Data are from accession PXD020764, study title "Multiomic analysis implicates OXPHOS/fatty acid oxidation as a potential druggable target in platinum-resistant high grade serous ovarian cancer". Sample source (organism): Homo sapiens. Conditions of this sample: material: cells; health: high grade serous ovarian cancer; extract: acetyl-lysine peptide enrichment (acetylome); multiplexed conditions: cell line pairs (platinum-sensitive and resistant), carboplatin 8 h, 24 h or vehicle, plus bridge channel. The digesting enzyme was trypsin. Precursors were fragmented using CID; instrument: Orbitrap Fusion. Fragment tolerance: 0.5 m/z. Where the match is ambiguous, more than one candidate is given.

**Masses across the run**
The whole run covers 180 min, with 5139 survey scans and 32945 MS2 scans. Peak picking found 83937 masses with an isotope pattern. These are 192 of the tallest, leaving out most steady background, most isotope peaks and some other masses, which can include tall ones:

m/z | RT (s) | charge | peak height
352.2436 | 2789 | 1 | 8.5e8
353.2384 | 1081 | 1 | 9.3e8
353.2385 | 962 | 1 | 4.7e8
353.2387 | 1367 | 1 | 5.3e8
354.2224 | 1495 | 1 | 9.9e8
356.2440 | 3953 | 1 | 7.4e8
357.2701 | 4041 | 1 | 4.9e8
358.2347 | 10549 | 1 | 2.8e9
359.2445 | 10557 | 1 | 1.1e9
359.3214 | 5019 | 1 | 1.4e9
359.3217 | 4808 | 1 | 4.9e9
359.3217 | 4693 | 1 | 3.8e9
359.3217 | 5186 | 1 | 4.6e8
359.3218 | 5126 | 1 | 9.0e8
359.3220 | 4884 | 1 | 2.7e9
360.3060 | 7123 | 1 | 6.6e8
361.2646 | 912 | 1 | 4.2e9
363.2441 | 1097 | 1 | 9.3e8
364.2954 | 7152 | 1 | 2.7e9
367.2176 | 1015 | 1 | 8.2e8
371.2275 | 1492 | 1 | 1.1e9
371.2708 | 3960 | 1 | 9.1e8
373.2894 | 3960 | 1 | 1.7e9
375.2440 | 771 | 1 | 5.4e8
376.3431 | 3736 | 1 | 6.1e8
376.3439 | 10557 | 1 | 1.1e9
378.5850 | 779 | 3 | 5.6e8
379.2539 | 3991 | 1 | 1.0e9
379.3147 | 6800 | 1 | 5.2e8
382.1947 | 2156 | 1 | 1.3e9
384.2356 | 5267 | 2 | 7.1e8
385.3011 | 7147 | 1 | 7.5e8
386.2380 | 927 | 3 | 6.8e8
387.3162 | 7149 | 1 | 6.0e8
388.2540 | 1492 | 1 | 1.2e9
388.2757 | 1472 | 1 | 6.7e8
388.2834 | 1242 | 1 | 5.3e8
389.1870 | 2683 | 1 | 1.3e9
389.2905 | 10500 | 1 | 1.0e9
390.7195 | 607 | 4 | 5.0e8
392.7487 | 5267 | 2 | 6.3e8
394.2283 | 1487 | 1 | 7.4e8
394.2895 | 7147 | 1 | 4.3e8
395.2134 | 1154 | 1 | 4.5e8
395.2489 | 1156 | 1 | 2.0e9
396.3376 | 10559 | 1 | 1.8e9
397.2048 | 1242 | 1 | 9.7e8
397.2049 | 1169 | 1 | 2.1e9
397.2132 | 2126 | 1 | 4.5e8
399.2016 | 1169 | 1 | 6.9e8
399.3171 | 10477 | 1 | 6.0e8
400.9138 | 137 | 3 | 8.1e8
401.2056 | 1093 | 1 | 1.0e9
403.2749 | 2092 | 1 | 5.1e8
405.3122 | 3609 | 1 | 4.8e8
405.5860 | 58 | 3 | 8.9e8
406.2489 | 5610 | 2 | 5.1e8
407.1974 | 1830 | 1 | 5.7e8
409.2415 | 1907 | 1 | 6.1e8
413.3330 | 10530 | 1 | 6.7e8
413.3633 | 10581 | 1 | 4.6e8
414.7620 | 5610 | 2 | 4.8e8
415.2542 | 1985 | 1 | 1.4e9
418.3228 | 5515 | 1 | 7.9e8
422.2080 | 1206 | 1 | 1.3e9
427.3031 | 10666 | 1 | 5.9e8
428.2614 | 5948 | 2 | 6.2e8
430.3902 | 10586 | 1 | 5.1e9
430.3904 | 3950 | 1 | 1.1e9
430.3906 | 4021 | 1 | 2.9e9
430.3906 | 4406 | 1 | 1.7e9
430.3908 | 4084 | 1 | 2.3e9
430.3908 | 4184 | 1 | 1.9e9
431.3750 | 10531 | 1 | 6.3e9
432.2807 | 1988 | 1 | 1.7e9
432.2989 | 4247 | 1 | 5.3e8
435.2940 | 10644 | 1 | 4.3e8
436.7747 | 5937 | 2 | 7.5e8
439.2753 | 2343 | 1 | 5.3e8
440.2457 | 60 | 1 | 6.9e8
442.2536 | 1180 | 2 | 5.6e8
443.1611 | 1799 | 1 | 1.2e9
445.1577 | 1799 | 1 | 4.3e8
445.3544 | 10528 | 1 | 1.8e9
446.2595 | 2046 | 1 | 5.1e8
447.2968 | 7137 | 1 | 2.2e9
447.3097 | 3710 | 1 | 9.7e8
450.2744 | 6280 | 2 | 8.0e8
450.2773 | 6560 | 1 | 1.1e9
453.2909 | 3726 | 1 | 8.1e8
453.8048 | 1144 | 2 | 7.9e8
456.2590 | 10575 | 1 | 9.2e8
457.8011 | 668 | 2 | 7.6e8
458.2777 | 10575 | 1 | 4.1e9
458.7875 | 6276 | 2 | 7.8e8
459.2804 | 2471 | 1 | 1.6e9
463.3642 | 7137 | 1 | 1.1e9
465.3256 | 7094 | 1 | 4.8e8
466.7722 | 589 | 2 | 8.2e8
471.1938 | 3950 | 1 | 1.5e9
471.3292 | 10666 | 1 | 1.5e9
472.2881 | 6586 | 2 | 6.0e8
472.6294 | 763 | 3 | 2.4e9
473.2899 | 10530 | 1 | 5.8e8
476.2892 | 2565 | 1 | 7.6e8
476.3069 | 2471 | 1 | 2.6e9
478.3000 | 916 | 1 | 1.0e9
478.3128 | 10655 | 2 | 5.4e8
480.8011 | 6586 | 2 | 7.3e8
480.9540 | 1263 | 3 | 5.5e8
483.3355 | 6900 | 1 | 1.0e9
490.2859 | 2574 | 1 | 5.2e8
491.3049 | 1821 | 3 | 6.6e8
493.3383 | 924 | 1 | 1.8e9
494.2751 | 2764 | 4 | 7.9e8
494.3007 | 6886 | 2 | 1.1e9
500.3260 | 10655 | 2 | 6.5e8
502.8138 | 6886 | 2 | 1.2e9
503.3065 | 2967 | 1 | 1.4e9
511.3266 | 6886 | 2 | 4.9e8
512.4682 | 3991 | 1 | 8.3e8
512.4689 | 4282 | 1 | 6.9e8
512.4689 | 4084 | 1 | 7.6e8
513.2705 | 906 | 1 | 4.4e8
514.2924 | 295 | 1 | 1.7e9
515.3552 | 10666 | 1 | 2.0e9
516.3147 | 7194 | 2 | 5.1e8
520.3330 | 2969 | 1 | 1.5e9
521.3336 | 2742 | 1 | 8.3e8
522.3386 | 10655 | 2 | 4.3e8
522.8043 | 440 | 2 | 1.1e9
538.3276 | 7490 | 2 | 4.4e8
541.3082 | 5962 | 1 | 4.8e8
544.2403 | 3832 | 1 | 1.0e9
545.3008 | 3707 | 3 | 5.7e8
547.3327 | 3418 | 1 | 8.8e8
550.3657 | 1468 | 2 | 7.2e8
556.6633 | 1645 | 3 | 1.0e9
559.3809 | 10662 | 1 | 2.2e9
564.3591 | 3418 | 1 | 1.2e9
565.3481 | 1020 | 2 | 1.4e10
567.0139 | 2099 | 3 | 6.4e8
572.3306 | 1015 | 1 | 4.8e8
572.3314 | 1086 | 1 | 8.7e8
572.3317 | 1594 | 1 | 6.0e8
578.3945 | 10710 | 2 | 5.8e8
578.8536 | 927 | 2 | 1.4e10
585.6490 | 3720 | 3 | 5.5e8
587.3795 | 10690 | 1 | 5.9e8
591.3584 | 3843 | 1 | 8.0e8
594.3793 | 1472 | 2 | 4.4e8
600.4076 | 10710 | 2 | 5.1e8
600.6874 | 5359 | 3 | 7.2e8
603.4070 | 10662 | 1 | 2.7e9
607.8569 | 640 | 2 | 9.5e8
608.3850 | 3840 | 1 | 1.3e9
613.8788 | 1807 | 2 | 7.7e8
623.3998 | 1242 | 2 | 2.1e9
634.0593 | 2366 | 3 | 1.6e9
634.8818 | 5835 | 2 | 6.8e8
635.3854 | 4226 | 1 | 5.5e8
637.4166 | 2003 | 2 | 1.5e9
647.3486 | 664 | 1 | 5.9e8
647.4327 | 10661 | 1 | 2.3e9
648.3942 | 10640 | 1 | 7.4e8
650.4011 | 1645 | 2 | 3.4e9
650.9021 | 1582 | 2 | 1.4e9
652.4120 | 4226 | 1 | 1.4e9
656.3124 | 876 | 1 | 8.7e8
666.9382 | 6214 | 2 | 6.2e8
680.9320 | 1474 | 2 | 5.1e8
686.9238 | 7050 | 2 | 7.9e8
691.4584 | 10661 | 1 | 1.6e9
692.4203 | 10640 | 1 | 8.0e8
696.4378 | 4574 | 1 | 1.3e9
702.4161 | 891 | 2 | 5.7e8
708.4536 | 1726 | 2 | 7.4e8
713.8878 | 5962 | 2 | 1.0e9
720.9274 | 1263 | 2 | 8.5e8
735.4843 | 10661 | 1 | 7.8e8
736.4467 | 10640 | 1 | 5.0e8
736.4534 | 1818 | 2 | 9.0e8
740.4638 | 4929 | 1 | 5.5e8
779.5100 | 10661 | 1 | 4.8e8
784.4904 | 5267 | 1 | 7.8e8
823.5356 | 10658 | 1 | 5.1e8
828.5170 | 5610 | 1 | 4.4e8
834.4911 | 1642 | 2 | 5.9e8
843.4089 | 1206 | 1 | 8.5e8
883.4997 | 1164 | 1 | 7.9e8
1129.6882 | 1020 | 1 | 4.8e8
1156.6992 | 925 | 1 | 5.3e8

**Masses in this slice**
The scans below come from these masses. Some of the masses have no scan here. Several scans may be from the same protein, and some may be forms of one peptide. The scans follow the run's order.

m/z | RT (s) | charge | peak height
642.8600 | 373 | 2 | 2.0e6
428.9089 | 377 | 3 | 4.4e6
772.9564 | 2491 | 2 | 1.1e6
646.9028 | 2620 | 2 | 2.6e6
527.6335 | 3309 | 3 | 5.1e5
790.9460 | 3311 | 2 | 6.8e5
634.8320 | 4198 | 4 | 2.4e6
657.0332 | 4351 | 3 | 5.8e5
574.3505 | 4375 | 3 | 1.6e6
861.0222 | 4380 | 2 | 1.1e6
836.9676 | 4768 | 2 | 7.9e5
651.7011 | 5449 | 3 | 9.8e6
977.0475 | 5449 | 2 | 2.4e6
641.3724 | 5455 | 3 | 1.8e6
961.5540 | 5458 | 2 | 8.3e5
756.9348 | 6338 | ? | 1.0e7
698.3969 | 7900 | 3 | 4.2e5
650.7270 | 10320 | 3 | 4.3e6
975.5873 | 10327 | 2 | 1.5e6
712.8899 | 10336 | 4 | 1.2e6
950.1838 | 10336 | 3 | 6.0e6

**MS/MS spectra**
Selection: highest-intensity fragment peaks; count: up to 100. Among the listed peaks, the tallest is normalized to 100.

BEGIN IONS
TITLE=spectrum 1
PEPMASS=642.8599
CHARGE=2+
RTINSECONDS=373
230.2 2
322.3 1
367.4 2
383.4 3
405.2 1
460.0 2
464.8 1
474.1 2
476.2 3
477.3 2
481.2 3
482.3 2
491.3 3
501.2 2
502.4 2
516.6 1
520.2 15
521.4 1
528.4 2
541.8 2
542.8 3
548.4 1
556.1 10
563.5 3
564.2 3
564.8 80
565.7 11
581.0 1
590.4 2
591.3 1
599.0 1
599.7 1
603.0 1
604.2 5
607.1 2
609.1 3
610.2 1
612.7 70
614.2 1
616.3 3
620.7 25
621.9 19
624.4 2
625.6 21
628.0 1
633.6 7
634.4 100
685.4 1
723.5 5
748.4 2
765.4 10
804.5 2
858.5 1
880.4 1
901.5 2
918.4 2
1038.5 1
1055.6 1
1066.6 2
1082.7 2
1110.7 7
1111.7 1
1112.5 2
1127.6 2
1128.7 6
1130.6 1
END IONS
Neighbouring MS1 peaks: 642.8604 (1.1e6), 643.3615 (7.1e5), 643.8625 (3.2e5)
ID: (tmt)-HNQRPTFR 98%
Fragment assignments:
y4 520.2
y7 918.4
y7 2+ 460.0
b1 367.4
b2 481.2
b4 765.4
b7 1110.7
b7 2+ 556.1
y7-NH3 901.5
b4-NH3 748.4
a7 1082.7
y4 iso1 521.4
b7 iso1 1111.7

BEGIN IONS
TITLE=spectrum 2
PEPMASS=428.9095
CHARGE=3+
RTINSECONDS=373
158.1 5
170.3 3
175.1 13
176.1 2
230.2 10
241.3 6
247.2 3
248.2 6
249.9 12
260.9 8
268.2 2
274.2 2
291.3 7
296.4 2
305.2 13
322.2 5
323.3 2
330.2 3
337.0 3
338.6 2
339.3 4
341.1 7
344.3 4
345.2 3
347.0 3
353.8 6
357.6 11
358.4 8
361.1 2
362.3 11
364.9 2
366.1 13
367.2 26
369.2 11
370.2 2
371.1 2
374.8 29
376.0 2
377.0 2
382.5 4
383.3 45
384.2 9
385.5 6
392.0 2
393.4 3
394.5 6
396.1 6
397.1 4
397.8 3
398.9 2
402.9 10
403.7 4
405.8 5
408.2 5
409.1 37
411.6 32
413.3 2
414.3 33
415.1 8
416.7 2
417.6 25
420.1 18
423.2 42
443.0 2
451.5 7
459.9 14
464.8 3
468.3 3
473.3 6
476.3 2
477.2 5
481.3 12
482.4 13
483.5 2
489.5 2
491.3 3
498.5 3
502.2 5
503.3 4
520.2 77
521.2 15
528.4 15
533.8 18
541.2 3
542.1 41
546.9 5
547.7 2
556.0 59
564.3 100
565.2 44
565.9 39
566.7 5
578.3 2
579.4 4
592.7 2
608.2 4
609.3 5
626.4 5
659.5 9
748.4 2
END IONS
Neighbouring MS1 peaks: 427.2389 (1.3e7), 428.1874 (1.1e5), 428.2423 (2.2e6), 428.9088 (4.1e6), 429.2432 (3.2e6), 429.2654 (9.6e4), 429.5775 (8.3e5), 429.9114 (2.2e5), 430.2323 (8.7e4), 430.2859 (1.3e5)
Same neutral mass as scan 1, at another charge and at about the same time. Recurring here: scan 1's b1, b2, b7 2+, y4 and y7 2+.
ID: (tmt)-HNQRPTFR 99%
Fragment assignments:
y1 175.1
y2 322.2
y3 423.2
y4 520.2
y6 2+ 402.9
y7 2+ 459.9
b1 367.2
b2 481.3
b3 609.3
b3 2+ 305.2
b4 2+ 383.3
b6 2+ 482.4
b7 2+ 556.0
y4 iso1 521.2

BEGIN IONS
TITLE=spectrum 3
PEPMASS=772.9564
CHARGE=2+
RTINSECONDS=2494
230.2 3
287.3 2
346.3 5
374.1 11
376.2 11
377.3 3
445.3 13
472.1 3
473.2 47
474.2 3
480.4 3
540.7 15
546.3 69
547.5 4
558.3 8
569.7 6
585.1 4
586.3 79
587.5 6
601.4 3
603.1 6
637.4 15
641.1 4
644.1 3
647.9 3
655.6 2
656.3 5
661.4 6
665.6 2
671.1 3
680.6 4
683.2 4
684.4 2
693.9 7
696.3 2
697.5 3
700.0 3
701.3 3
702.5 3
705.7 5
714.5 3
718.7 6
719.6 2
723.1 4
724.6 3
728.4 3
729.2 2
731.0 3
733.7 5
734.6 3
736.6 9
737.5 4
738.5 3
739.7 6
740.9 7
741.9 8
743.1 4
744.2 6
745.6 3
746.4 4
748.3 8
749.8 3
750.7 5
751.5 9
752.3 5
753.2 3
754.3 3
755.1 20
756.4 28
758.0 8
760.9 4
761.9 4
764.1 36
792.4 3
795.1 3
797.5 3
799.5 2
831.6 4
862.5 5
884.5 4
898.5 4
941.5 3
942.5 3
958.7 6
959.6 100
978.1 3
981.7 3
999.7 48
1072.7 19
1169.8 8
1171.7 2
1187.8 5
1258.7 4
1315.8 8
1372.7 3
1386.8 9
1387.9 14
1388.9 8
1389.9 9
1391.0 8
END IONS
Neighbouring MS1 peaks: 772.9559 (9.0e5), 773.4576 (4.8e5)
ID: (tmt)-GSVLPNSDK(ac)K(tmt) 99%
Fragment assignments:
y1 376.2
y2 546.3
y3 661.4
y4 748.3
y5 862.5
y6 959.6
y7 1072.7
y8 1171.7
y9 1258.7
b1 287.3
b2 374.1
b3 473.2
b4 586.3
b5 683.2
b6 797.5
b7 884.5
b8 999.7
y6-H2O 941.5
y6-NH3 942.5
a2 346.3
a3 445.3
a4 558.3
parent-H2O 2+ 764.1
y1 iso1 377.3
b3 iso1 474.2
y2 iso1 547.5
b4 iso1 587.5
b5 iso1 684.4

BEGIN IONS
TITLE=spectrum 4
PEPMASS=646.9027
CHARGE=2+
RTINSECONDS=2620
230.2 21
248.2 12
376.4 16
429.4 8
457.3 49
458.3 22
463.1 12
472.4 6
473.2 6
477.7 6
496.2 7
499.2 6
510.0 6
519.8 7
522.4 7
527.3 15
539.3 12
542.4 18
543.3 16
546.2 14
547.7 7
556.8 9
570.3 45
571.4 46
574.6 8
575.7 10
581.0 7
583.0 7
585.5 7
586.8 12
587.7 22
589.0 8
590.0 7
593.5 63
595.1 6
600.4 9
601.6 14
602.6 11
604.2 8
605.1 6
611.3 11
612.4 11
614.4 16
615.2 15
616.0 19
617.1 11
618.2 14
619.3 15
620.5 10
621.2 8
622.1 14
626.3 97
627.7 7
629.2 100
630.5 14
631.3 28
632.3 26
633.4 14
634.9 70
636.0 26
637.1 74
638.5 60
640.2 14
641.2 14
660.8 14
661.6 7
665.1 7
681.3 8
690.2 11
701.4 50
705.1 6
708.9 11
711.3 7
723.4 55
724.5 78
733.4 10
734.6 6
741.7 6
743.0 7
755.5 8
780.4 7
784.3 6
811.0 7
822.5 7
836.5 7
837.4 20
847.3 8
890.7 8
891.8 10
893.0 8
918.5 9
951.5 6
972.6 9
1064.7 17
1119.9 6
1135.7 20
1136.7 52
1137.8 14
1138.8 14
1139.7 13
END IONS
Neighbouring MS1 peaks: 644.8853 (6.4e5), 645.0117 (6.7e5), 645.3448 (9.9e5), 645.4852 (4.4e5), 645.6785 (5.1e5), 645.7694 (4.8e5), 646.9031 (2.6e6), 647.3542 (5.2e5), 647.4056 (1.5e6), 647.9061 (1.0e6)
ID: (tmt)-GK(ac)LPSYK(tmt) 95%
Fragment assignments:
y1 376.4
y2 539.3
y3 626.3
y4 723.4
y5 836.5
b2 457.3
b3 570.3
y2-NH3 522.4
a2 429.4
a3 542.4

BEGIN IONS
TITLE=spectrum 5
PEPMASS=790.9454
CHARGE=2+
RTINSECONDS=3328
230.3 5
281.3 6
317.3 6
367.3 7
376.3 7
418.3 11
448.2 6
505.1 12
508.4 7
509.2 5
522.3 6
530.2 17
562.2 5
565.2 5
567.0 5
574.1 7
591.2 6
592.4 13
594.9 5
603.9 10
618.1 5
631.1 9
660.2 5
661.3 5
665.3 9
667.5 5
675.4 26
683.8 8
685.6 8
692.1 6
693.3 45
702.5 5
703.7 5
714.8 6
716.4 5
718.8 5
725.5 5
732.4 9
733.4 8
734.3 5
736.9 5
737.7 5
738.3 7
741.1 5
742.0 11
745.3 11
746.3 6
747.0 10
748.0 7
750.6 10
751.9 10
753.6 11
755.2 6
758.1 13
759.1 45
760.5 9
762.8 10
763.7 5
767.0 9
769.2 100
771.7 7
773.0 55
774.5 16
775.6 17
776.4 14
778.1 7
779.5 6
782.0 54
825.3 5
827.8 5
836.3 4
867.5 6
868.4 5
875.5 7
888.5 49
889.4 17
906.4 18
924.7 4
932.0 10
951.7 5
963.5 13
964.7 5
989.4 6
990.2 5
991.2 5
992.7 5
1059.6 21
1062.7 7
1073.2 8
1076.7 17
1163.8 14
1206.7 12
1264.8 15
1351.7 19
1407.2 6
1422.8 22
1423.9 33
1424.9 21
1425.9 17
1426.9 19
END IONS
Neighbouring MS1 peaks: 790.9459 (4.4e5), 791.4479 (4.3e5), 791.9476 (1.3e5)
ID: (tmt)-STSSTPVK(ac)FISR 99%
Fragment assignments:
y4 522.3
y7 888.5
y9 1076.7
y10 1163.8
y11 1264.8
b1 317.3
b2 418.3
b3 505.1
b4 592.4
b5 693.3
b8 1059.6
b9 1206.7
b9 2+ 603.9
y6-NH3 774.5
a5 665.3
b5-H2O or y5-NH3 675.4
parent-H2O 2+ 782.0

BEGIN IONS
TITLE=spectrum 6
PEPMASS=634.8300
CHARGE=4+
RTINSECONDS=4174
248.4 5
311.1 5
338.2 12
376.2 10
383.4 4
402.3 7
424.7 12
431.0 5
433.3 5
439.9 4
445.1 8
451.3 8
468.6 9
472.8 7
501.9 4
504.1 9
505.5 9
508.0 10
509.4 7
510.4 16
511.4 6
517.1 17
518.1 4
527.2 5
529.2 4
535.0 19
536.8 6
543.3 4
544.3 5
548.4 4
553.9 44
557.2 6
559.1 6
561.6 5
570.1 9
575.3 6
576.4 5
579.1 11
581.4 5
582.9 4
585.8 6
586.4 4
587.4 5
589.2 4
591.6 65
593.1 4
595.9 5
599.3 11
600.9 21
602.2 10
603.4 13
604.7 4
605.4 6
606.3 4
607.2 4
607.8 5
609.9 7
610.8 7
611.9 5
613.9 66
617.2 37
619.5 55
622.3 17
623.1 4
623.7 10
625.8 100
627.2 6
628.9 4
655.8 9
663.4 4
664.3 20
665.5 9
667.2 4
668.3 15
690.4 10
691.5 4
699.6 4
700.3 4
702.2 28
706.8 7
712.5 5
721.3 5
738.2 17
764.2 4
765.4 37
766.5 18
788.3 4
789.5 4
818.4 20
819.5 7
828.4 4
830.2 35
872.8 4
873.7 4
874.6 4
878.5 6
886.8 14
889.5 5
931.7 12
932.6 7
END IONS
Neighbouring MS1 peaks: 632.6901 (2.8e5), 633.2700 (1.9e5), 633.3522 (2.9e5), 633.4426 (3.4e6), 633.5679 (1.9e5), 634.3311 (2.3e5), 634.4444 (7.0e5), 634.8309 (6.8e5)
ID: (tmt)-RPDFAQQQAMQQLTFDGK(ac)R 95%
Fragment assignments:
y3 402.3
y4 517.1
y5 664.3
y6 765.4
y7 878.5
b8 2+ 600.9
b10 2+ 702.2
b12 2+ 830.2
b13 2+ 886.8
y4 iso1 518.1
y6 iso1 766.5

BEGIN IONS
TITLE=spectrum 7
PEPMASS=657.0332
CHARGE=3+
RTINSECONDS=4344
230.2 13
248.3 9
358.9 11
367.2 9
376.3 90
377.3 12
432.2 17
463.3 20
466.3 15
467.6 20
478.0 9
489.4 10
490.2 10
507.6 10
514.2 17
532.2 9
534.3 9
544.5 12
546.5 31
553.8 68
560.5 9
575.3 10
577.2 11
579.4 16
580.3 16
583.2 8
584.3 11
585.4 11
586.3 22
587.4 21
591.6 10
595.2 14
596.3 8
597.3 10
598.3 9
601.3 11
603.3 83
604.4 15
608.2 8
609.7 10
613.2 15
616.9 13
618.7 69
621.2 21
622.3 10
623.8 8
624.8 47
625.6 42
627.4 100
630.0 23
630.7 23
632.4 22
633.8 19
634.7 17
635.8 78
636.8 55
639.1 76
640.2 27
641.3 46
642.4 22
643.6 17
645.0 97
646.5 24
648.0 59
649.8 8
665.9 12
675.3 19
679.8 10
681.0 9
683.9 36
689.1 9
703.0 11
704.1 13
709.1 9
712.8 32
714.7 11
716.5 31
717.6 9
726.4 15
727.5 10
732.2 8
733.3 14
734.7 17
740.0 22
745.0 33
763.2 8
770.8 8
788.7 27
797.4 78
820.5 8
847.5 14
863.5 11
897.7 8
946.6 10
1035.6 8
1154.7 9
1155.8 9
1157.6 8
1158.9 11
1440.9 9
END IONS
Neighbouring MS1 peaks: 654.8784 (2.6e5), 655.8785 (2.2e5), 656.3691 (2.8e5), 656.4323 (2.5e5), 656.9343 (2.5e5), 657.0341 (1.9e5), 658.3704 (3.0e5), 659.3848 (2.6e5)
ID: (tmt)-LFQSDTNAM(ox)LGK(ac)K(tmt) 99%
Fragment assignments:
y1 376.3
y2 546.5
y3 603.3
y4 716.5
y4 2+ 358.9
y5 863.5
y8 2+ 575.3
b5 820.5
b7 1035.6
b8 2+ 553.8
b9 2+ 627.4
b10 2+ 683.9
b11 2+ 712.8
b12 2+ 797.4
y3-H2O 585.4
b3-NH3 601.3
y1 iso1 377.3
y3 iso1 604.4
y4 iso1 717.6

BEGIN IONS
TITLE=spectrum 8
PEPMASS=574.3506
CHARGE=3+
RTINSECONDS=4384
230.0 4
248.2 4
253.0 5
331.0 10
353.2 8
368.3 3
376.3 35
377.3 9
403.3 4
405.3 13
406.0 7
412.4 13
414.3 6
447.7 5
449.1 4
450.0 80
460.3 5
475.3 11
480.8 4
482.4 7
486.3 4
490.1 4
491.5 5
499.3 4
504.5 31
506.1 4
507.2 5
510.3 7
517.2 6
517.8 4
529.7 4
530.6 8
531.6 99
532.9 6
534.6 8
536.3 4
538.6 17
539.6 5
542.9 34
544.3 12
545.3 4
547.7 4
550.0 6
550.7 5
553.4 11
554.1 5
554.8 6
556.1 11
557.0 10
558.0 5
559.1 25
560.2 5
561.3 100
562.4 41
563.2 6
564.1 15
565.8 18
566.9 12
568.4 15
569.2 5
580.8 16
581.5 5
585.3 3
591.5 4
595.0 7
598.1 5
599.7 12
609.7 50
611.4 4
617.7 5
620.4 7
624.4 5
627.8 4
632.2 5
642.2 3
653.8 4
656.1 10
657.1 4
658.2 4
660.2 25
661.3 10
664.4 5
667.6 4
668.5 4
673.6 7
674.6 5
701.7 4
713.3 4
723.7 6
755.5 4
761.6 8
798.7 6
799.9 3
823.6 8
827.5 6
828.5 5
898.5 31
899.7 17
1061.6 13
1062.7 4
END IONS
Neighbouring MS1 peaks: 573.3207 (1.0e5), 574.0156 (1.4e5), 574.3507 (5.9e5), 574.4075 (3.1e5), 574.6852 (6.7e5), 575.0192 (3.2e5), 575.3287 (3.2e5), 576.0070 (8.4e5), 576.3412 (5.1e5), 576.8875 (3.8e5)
ID: (tmt)-GLGLSK(ac)AYVGQK(tmt) 99%
Fragment assignments:
y1 376.3
y2 504.5
y3 561.3
y4 2+ 331.0
y5 823.6
y5 2+ 412.4
y7 2+ 532.9
b6 827.5
b6 2+ 414.3
b7 898.5
b7 2+ 450.0
b8 1061.6
b8 2+ 531.6
b9 2+ 580.8
b10 2+ 609.7
y3-NH3 544.3
b6-H2O 2+ 405.3
parent-H2O 3+ 568.4
y1 iso1 377.3
y3-NH3 iso1 545.3
y3 iso1 562.4
b7 iso1 899.7
b8 iso1 1062.7

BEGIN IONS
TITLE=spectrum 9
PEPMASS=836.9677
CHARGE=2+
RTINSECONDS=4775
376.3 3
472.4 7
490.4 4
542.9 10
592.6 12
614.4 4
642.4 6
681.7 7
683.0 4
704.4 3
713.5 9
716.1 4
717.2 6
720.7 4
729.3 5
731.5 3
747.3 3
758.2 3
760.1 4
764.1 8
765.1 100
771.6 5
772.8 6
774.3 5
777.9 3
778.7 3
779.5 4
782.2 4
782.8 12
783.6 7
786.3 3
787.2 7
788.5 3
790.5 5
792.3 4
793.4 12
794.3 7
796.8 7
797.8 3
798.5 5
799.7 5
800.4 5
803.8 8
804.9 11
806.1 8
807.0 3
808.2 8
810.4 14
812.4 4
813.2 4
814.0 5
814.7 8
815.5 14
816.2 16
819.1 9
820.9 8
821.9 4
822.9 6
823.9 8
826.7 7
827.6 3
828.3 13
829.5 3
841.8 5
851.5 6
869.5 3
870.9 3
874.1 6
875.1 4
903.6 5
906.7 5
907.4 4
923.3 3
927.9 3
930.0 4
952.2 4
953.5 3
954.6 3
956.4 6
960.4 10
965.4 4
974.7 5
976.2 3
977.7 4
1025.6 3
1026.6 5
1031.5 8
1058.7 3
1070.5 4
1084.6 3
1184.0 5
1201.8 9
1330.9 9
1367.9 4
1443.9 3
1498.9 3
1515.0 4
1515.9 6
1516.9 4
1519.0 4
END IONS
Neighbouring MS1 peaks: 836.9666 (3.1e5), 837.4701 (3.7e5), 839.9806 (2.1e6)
ID: (tmt)-LEK(ac)AENQVLAMR 98%
Fragment assignments:
y4 490.4
y8 960.4
y9 1031.5
y10 1201.8
y11 1330.9
b3 642.4
b4 713.5
b6 956.4
b7 1084.6
b7 2+ 542.9
b11 1498.9
a3 614.4
b8 2+ or y10-H2O 2+ 592.6
parent-H2O 2+ 828.3

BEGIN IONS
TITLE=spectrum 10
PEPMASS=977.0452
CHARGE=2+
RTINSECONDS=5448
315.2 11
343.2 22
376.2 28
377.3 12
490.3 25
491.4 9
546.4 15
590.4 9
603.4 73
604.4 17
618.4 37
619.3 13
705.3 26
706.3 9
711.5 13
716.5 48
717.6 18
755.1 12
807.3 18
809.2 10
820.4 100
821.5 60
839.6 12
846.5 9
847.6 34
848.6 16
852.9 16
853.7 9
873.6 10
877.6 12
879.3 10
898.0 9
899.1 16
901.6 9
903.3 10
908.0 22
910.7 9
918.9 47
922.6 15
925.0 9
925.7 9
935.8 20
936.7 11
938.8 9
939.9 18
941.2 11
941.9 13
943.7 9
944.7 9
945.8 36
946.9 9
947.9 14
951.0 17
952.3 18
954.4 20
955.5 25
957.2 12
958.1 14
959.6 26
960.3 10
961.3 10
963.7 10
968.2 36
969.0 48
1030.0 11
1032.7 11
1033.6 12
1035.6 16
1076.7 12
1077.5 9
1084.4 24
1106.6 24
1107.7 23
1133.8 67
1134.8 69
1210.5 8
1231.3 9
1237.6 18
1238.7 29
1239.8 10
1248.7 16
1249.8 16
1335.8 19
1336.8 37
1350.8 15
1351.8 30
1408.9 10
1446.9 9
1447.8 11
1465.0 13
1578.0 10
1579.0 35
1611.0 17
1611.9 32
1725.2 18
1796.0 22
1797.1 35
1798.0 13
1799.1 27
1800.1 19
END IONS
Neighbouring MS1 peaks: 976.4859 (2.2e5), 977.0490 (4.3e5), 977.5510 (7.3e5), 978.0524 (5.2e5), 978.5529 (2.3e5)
Compared with scan 7, this peptide measures about 16.00 Da lighter. The peaks in common include that scan's b5, b7, y1, y2, y3 and y4. Shifted by that mass: scan 7's y5 to 847.6.
ID: (tmt)-LFQSDTNAMLGK(ac)K(tmt) 99%
Fragment assignments:
y1 376.2
y2 546.4
y3 603.4
y4 716.5
y5 847.6
y7 1032.7
y8 1133.8
y9 1248.7
y10 1335.8
y12 1611.0
b1 343.2
b2 490.3
b3 618.4
b4 705.3
b5 820.4
b7 1035.6
b8 1106.6
b9 1237.6
b10 1350.8
y6-NH3 901.6
a1 315.2
a3 590.4
parent-H2O 2+ 968.2
parent-NH3 2+ 969.0
b2 iso1 491.4
y3 iso1 604.4
b3 iso1 619.3
b4 iso1 706.3
y4 iso1 717.6
b5 iso1 821.5
y5 iso1 848.6
y9 iso1 1249.8

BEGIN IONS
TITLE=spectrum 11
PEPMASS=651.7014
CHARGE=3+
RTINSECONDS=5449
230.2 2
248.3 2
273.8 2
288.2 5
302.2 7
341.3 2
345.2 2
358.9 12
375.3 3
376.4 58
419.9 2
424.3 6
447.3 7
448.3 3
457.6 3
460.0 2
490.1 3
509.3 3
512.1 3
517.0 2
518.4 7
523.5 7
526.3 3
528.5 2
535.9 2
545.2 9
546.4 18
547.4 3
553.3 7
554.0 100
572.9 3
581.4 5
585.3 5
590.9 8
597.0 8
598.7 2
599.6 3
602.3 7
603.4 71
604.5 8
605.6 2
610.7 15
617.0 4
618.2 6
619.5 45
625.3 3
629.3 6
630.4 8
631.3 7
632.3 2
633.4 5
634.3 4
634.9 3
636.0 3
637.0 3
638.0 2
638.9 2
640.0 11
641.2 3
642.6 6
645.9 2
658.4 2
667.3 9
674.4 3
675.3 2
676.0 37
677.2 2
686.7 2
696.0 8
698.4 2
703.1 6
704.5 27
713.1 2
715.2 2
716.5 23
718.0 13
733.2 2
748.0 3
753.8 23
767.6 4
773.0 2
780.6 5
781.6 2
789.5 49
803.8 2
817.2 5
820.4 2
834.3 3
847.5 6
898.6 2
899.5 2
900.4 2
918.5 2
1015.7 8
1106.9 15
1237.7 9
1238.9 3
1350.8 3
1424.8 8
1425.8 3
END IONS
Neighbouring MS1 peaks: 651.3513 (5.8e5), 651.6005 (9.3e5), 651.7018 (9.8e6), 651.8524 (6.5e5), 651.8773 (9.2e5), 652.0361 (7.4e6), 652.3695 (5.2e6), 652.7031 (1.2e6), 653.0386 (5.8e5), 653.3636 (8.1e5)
Same neutral mass as scan 10, in a different charge state and at about the same time. Recurring here: scan 10's b8, b9, b10, y1, y2, y3, y4 and y5.
ID: (tmt)-LFQSDTNAMLGK(ac)K(tmt) 99%
Fragment assignments:
y1 376.4
y2 546.4
y3 603.4
y4 716.5
y4 2+ 358.9
y5 847.5
y6 2+ 460.0
b5 820.4
b7 2+ 518.4
b8 1106.9
b8 2+ 554.0
b9 1237.7
b9 2+ 619.5
b10 1350.8
b10 2+ 676.0
b11 2+ 704.5
b12 2+ 789.5
b8-H2O 2+ 545.2
b10-H2O 2+ or b10-NH3 2+ 667.3
y2 iso1 547.4
y3 iso1 604.5
b9 iso1 1238.9

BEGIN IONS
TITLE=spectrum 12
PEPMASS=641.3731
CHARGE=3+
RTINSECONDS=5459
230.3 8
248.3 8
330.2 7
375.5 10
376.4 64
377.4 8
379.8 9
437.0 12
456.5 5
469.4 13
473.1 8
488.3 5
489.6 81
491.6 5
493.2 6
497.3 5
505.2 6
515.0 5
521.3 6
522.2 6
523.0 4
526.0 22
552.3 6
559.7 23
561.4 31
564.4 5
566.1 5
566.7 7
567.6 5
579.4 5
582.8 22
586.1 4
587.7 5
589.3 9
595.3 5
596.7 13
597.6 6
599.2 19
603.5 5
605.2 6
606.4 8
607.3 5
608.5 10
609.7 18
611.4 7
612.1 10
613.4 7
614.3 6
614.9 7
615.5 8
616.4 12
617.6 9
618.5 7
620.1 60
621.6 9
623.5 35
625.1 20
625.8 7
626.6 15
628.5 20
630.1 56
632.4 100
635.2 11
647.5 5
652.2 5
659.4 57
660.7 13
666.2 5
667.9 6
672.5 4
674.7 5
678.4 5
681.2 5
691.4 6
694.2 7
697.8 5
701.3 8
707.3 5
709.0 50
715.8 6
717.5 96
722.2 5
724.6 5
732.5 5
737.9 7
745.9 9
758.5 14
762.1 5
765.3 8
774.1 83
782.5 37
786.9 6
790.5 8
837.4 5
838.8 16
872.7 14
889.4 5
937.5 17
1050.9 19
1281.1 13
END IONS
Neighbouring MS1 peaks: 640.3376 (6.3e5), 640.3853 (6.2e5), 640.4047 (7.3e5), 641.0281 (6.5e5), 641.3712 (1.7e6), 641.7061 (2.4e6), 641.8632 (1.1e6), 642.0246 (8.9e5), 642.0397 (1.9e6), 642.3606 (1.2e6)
ID: (tmt)-DDSNLYINVK(ac)LK(tmt) 99%
Fragment assignments:
y1 376.4
y2 489.6
y3 659.4
y4 758.5
y4 2+ 379.8
y5 872.7
y5 2+ 437.0
b6 937.5
b6 2+ 469.4
b7 2+ 526.0
b8 2+ 582.8
b9 2+ 632.4
b10 2+ 717.5
b11 2+ 774.1
b9-H2O 2+ 623.5
y1 iso1 377.4

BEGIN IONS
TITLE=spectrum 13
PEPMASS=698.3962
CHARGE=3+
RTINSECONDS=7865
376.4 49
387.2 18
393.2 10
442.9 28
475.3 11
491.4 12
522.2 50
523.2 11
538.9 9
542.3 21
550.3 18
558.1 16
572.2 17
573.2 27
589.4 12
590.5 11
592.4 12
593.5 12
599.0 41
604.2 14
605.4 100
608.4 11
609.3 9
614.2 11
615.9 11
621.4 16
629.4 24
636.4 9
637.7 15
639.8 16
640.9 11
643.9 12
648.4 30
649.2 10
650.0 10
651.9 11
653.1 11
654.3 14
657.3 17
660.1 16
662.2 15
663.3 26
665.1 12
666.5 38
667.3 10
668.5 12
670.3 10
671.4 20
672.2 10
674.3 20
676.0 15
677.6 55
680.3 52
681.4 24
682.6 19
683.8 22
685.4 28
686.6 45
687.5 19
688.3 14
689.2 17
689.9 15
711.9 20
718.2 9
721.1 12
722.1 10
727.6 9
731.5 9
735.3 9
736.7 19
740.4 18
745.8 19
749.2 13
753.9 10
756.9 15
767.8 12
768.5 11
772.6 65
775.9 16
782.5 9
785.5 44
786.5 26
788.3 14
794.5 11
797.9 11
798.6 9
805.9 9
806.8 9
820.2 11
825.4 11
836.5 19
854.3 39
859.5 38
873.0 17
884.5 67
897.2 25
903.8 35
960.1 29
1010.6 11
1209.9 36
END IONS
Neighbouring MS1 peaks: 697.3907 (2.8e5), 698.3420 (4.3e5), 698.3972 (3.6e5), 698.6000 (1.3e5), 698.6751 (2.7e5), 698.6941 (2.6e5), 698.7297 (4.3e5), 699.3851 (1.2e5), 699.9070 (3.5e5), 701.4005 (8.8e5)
ID: (tmt)-VGVWNVPYISQAYVIR 99%
Fragment assignments:
y3 387.2
y4 550.3
y5 621.4
y7 836.5
y8 2+ 475.3
y10 1209.9
y10 2+ 605.4
y12 2+ 711.9
b4 671.4
b5 785.5
b6 884.5
b9 2+ 629.4
b12 2+ 772.6
b14 2+ 903.8
b15 2+ 960.1
b13 2+ or y14 2+ 854.3
b5 iso1 786.5

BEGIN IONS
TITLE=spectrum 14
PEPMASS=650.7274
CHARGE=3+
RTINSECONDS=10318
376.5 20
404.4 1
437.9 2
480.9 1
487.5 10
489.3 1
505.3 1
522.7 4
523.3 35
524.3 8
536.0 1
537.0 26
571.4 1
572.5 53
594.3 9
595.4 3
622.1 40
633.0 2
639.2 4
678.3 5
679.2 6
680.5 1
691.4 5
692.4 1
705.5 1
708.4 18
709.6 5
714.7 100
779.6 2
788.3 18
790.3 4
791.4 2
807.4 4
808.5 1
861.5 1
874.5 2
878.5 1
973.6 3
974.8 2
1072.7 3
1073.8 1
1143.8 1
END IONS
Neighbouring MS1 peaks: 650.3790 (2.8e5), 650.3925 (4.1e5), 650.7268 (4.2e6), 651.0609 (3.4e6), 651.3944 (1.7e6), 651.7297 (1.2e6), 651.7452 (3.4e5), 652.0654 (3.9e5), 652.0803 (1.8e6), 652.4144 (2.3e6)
ID: (tmt)-MFGIPVVVAVNAFK(tmt) 99%
Fragment assignments:
y1 376.5
y2 523.3
y3 594.3
y4 708.4
y5 807.4
b4 678.3
b6 874.5
b7 973.6
b7 2+ 487.5
b8 1072.7
b8 2+ 537.0
b9 2+ 572.5
b10 2+ 622.1
b12 2+ 714.7
b13 2+ 788.3
y4-NH3 691.4
y2 iso1 524.3
y3 iso1 595.4
y4-NH3 iso1 692.4
y5 iso1 808.5
b8 iso1 1073.8

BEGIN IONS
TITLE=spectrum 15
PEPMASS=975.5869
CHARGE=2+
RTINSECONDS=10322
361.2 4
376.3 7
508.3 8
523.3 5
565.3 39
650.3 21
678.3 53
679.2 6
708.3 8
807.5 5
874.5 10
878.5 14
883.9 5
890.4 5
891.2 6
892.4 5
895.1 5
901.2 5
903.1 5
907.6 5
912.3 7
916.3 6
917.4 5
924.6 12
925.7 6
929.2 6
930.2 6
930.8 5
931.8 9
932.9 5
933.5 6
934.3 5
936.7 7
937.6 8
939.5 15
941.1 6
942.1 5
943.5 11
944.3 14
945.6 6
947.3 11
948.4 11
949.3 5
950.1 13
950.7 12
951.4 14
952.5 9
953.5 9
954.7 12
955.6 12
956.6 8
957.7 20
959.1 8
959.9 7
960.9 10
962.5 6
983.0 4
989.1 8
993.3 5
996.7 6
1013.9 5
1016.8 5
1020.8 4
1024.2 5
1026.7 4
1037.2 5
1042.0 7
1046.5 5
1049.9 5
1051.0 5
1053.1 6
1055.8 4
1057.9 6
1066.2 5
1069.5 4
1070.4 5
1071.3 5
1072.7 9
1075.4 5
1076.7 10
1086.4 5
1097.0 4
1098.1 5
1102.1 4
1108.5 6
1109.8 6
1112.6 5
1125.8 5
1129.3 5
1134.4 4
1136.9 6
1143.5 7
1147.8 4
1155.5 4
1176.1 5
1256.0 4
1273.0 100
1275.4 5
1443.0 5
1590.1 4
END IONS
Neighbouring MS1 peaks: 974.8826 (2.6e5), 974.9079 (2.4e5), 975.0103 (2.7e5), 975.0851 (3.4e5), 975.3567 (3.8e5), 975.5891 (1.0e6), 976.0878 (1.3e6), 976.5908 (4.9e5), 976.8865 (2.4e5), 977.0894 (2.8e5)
Same neutral mass as scan 14, in a different charge state and at about the same time. Recurring here: that scan's b4, b6, b8, y1, y2, y4 and y5.
ID: (tmt)-MFGIPVVVAVNAFK(tmt) 99%
Fragment assignments:
y1 376.3
y2 523.3
y4 708.3
y5 807.5
y6 878.5
y8 1076.7
y10 1273.0
y12 1443.0
b1 361.2
b2 508.3
b3 565.3
b4 678.3
b6 874.5
b8 1072.7
a4 650.3
a7 945.6
b4 iso1 679.2

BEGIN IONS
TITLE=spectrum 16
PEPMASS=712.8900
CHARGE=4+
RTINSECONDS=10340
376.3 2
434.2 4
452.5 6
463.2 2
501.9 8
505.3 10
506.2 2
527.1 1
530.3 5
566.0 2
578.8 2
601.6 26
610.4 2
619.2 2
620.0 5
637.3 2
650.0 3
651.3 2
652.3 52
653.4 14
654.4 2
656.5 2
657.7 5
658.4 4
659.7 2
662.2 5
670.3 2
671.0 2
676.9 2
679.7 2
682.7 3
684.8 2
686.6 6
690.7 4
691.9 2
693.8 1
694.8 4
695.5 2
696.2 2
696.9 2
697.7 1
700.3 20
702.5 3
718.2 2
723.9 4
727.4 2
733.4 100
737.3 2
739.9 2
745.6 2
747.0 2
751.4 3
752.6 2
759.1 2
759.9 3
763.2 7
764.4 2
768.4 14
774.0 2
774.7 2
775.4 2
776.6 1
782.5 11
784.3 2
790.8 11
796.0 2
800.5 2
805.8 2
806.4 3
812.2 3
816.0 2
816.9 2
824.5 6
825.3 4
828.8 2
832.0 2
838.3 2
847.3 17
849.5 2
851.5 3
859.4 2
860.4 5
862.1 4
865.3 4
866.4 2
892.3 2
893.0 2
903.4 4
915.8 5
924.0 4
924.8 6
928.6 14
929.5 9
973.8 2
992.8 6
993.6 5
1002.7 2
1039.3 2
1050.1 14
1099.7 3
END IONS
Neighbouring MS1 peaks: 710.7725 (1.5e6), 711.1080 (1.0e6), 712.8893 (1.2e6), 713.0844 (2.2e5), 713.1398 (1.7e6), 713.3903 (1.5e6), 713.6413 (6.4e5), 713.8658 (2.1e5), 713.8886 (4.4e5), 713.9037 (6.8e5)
ID: (tmt)-STTTIGLVQALGAHLYQNVFAC(cam)VR 99%
Fragment assignments:
y3 434.2
y4 505.3
y5 652.3
y6 751.4
y14 2+ 824.5
y16 2+ 924.0
b7 903.4
b8 1002.7
b8 2+ 501.9
b10 2+ 601.6
b14 2+ 790.8
b16 2+ 928.6
b5 or y6-H2O 733.4
b15 2+ or y7-H2O 847.3
b18 2+ or y19-NH3 2+ 1050.1
y4 iso1 506.2
y5 iso1 653.4

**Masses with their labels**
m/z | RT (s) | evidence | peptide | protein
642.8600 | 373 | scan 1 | (tmt)-HNQRPTFR | FLNA
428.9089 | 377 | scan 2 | (tmt)-HNQRPTFR | FLNA
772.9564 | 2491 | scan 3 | (tmt)-GSVLPNSDK(ac)K(tmt) | SCP2
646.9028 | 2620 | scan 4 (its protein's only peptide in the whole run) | (tmt)-GK(ac)LPSYK(tmt) | CSTF3 (rests on one peptide)
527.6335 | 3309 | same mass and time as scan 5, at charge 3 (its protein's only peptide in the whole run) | (tmt)-STSSTPVK(ac)FISR | KAT14 (rests on one peptide)
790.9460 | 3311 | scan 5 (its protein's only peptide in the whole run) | (tmt)-STSSTPVK(ac)FISR | KAT14 (rests on one peptide)
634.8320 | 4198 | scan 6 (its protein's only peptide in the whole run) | (tmt)-RPDFAQQQAMQQLTFDGK(ac)R | WDR33 (rests on one peptide)
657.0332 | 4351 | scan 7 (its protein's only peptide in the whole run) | (tmt)-LFQSDTNAM(ox)LGK(ac)K(tmt) | YEATS4 (rests on one peptide)
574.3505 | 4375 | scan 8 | (tmt)-GLGLSK(ac)AYVGQK(tmt) | FLNA
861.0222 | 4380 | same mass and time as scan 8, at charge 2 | (tmt)-GLGLSK(ac)AYVGQK(tmt) | FLNA
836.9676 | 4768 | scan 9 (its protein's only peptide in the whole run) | (tmt)-LEK(ac)AENQVLAMR | BCAP31 (rests on one peptide)
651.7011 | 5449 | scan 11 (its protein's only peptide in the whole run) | (tmt)-LFQSDTNAMLGK(ac)K(tmt) | YEATS4 (rests on one peptide)
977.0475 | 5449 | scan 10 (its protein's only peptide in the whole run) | (tmt)-LFQSDTNAMLGK(ac)K(tmt) | YEATS4 (rests on one peptide)
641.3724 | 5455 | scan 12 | (tmt)-DDSNLYINVK(ac)LK(tmt) | MTHFD1
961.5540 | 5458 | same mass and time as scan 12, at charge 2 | (tmt)-DDSNLYINVK(ac)LK(tmt) | MTHFD1
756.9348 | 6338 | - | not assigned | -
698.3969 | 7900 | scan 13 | (tmt)-VGVWNVPYISQAYVIR | PLOD3
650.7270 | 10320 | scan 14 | (tmt)-MFGIPVVVAVNAFK(tmt) | MTHFD1
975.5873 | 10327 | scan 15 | (tmt)-MFGIPVVVAVNAFK(tmt) | MTHFD1
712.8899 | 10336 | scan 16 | (tmt)-STTTIGLVQALGAHLYQNVFAC(cam)VR | MTHFD1
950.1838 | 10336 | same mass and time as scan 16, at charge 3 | (tmt)-STTTIGLVQALGAHLYQNVFAC(cam)VR | MTHFD1

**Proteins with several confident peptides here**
- Scans 1, 2 and 8: 2 peptides of Filamin-A (FLNA, P21333). These scans cover residues 93-100 and 2564-2575 of its 2647 residues.
- Scans 12, 14, 15 and 16: 3 peptides of C-1-tetrahydrofolate synthase, cytoplasmic (MTHFD1, P11586). These scans cover residues 47-58, 387-410 and 747-760 of its 935 residues.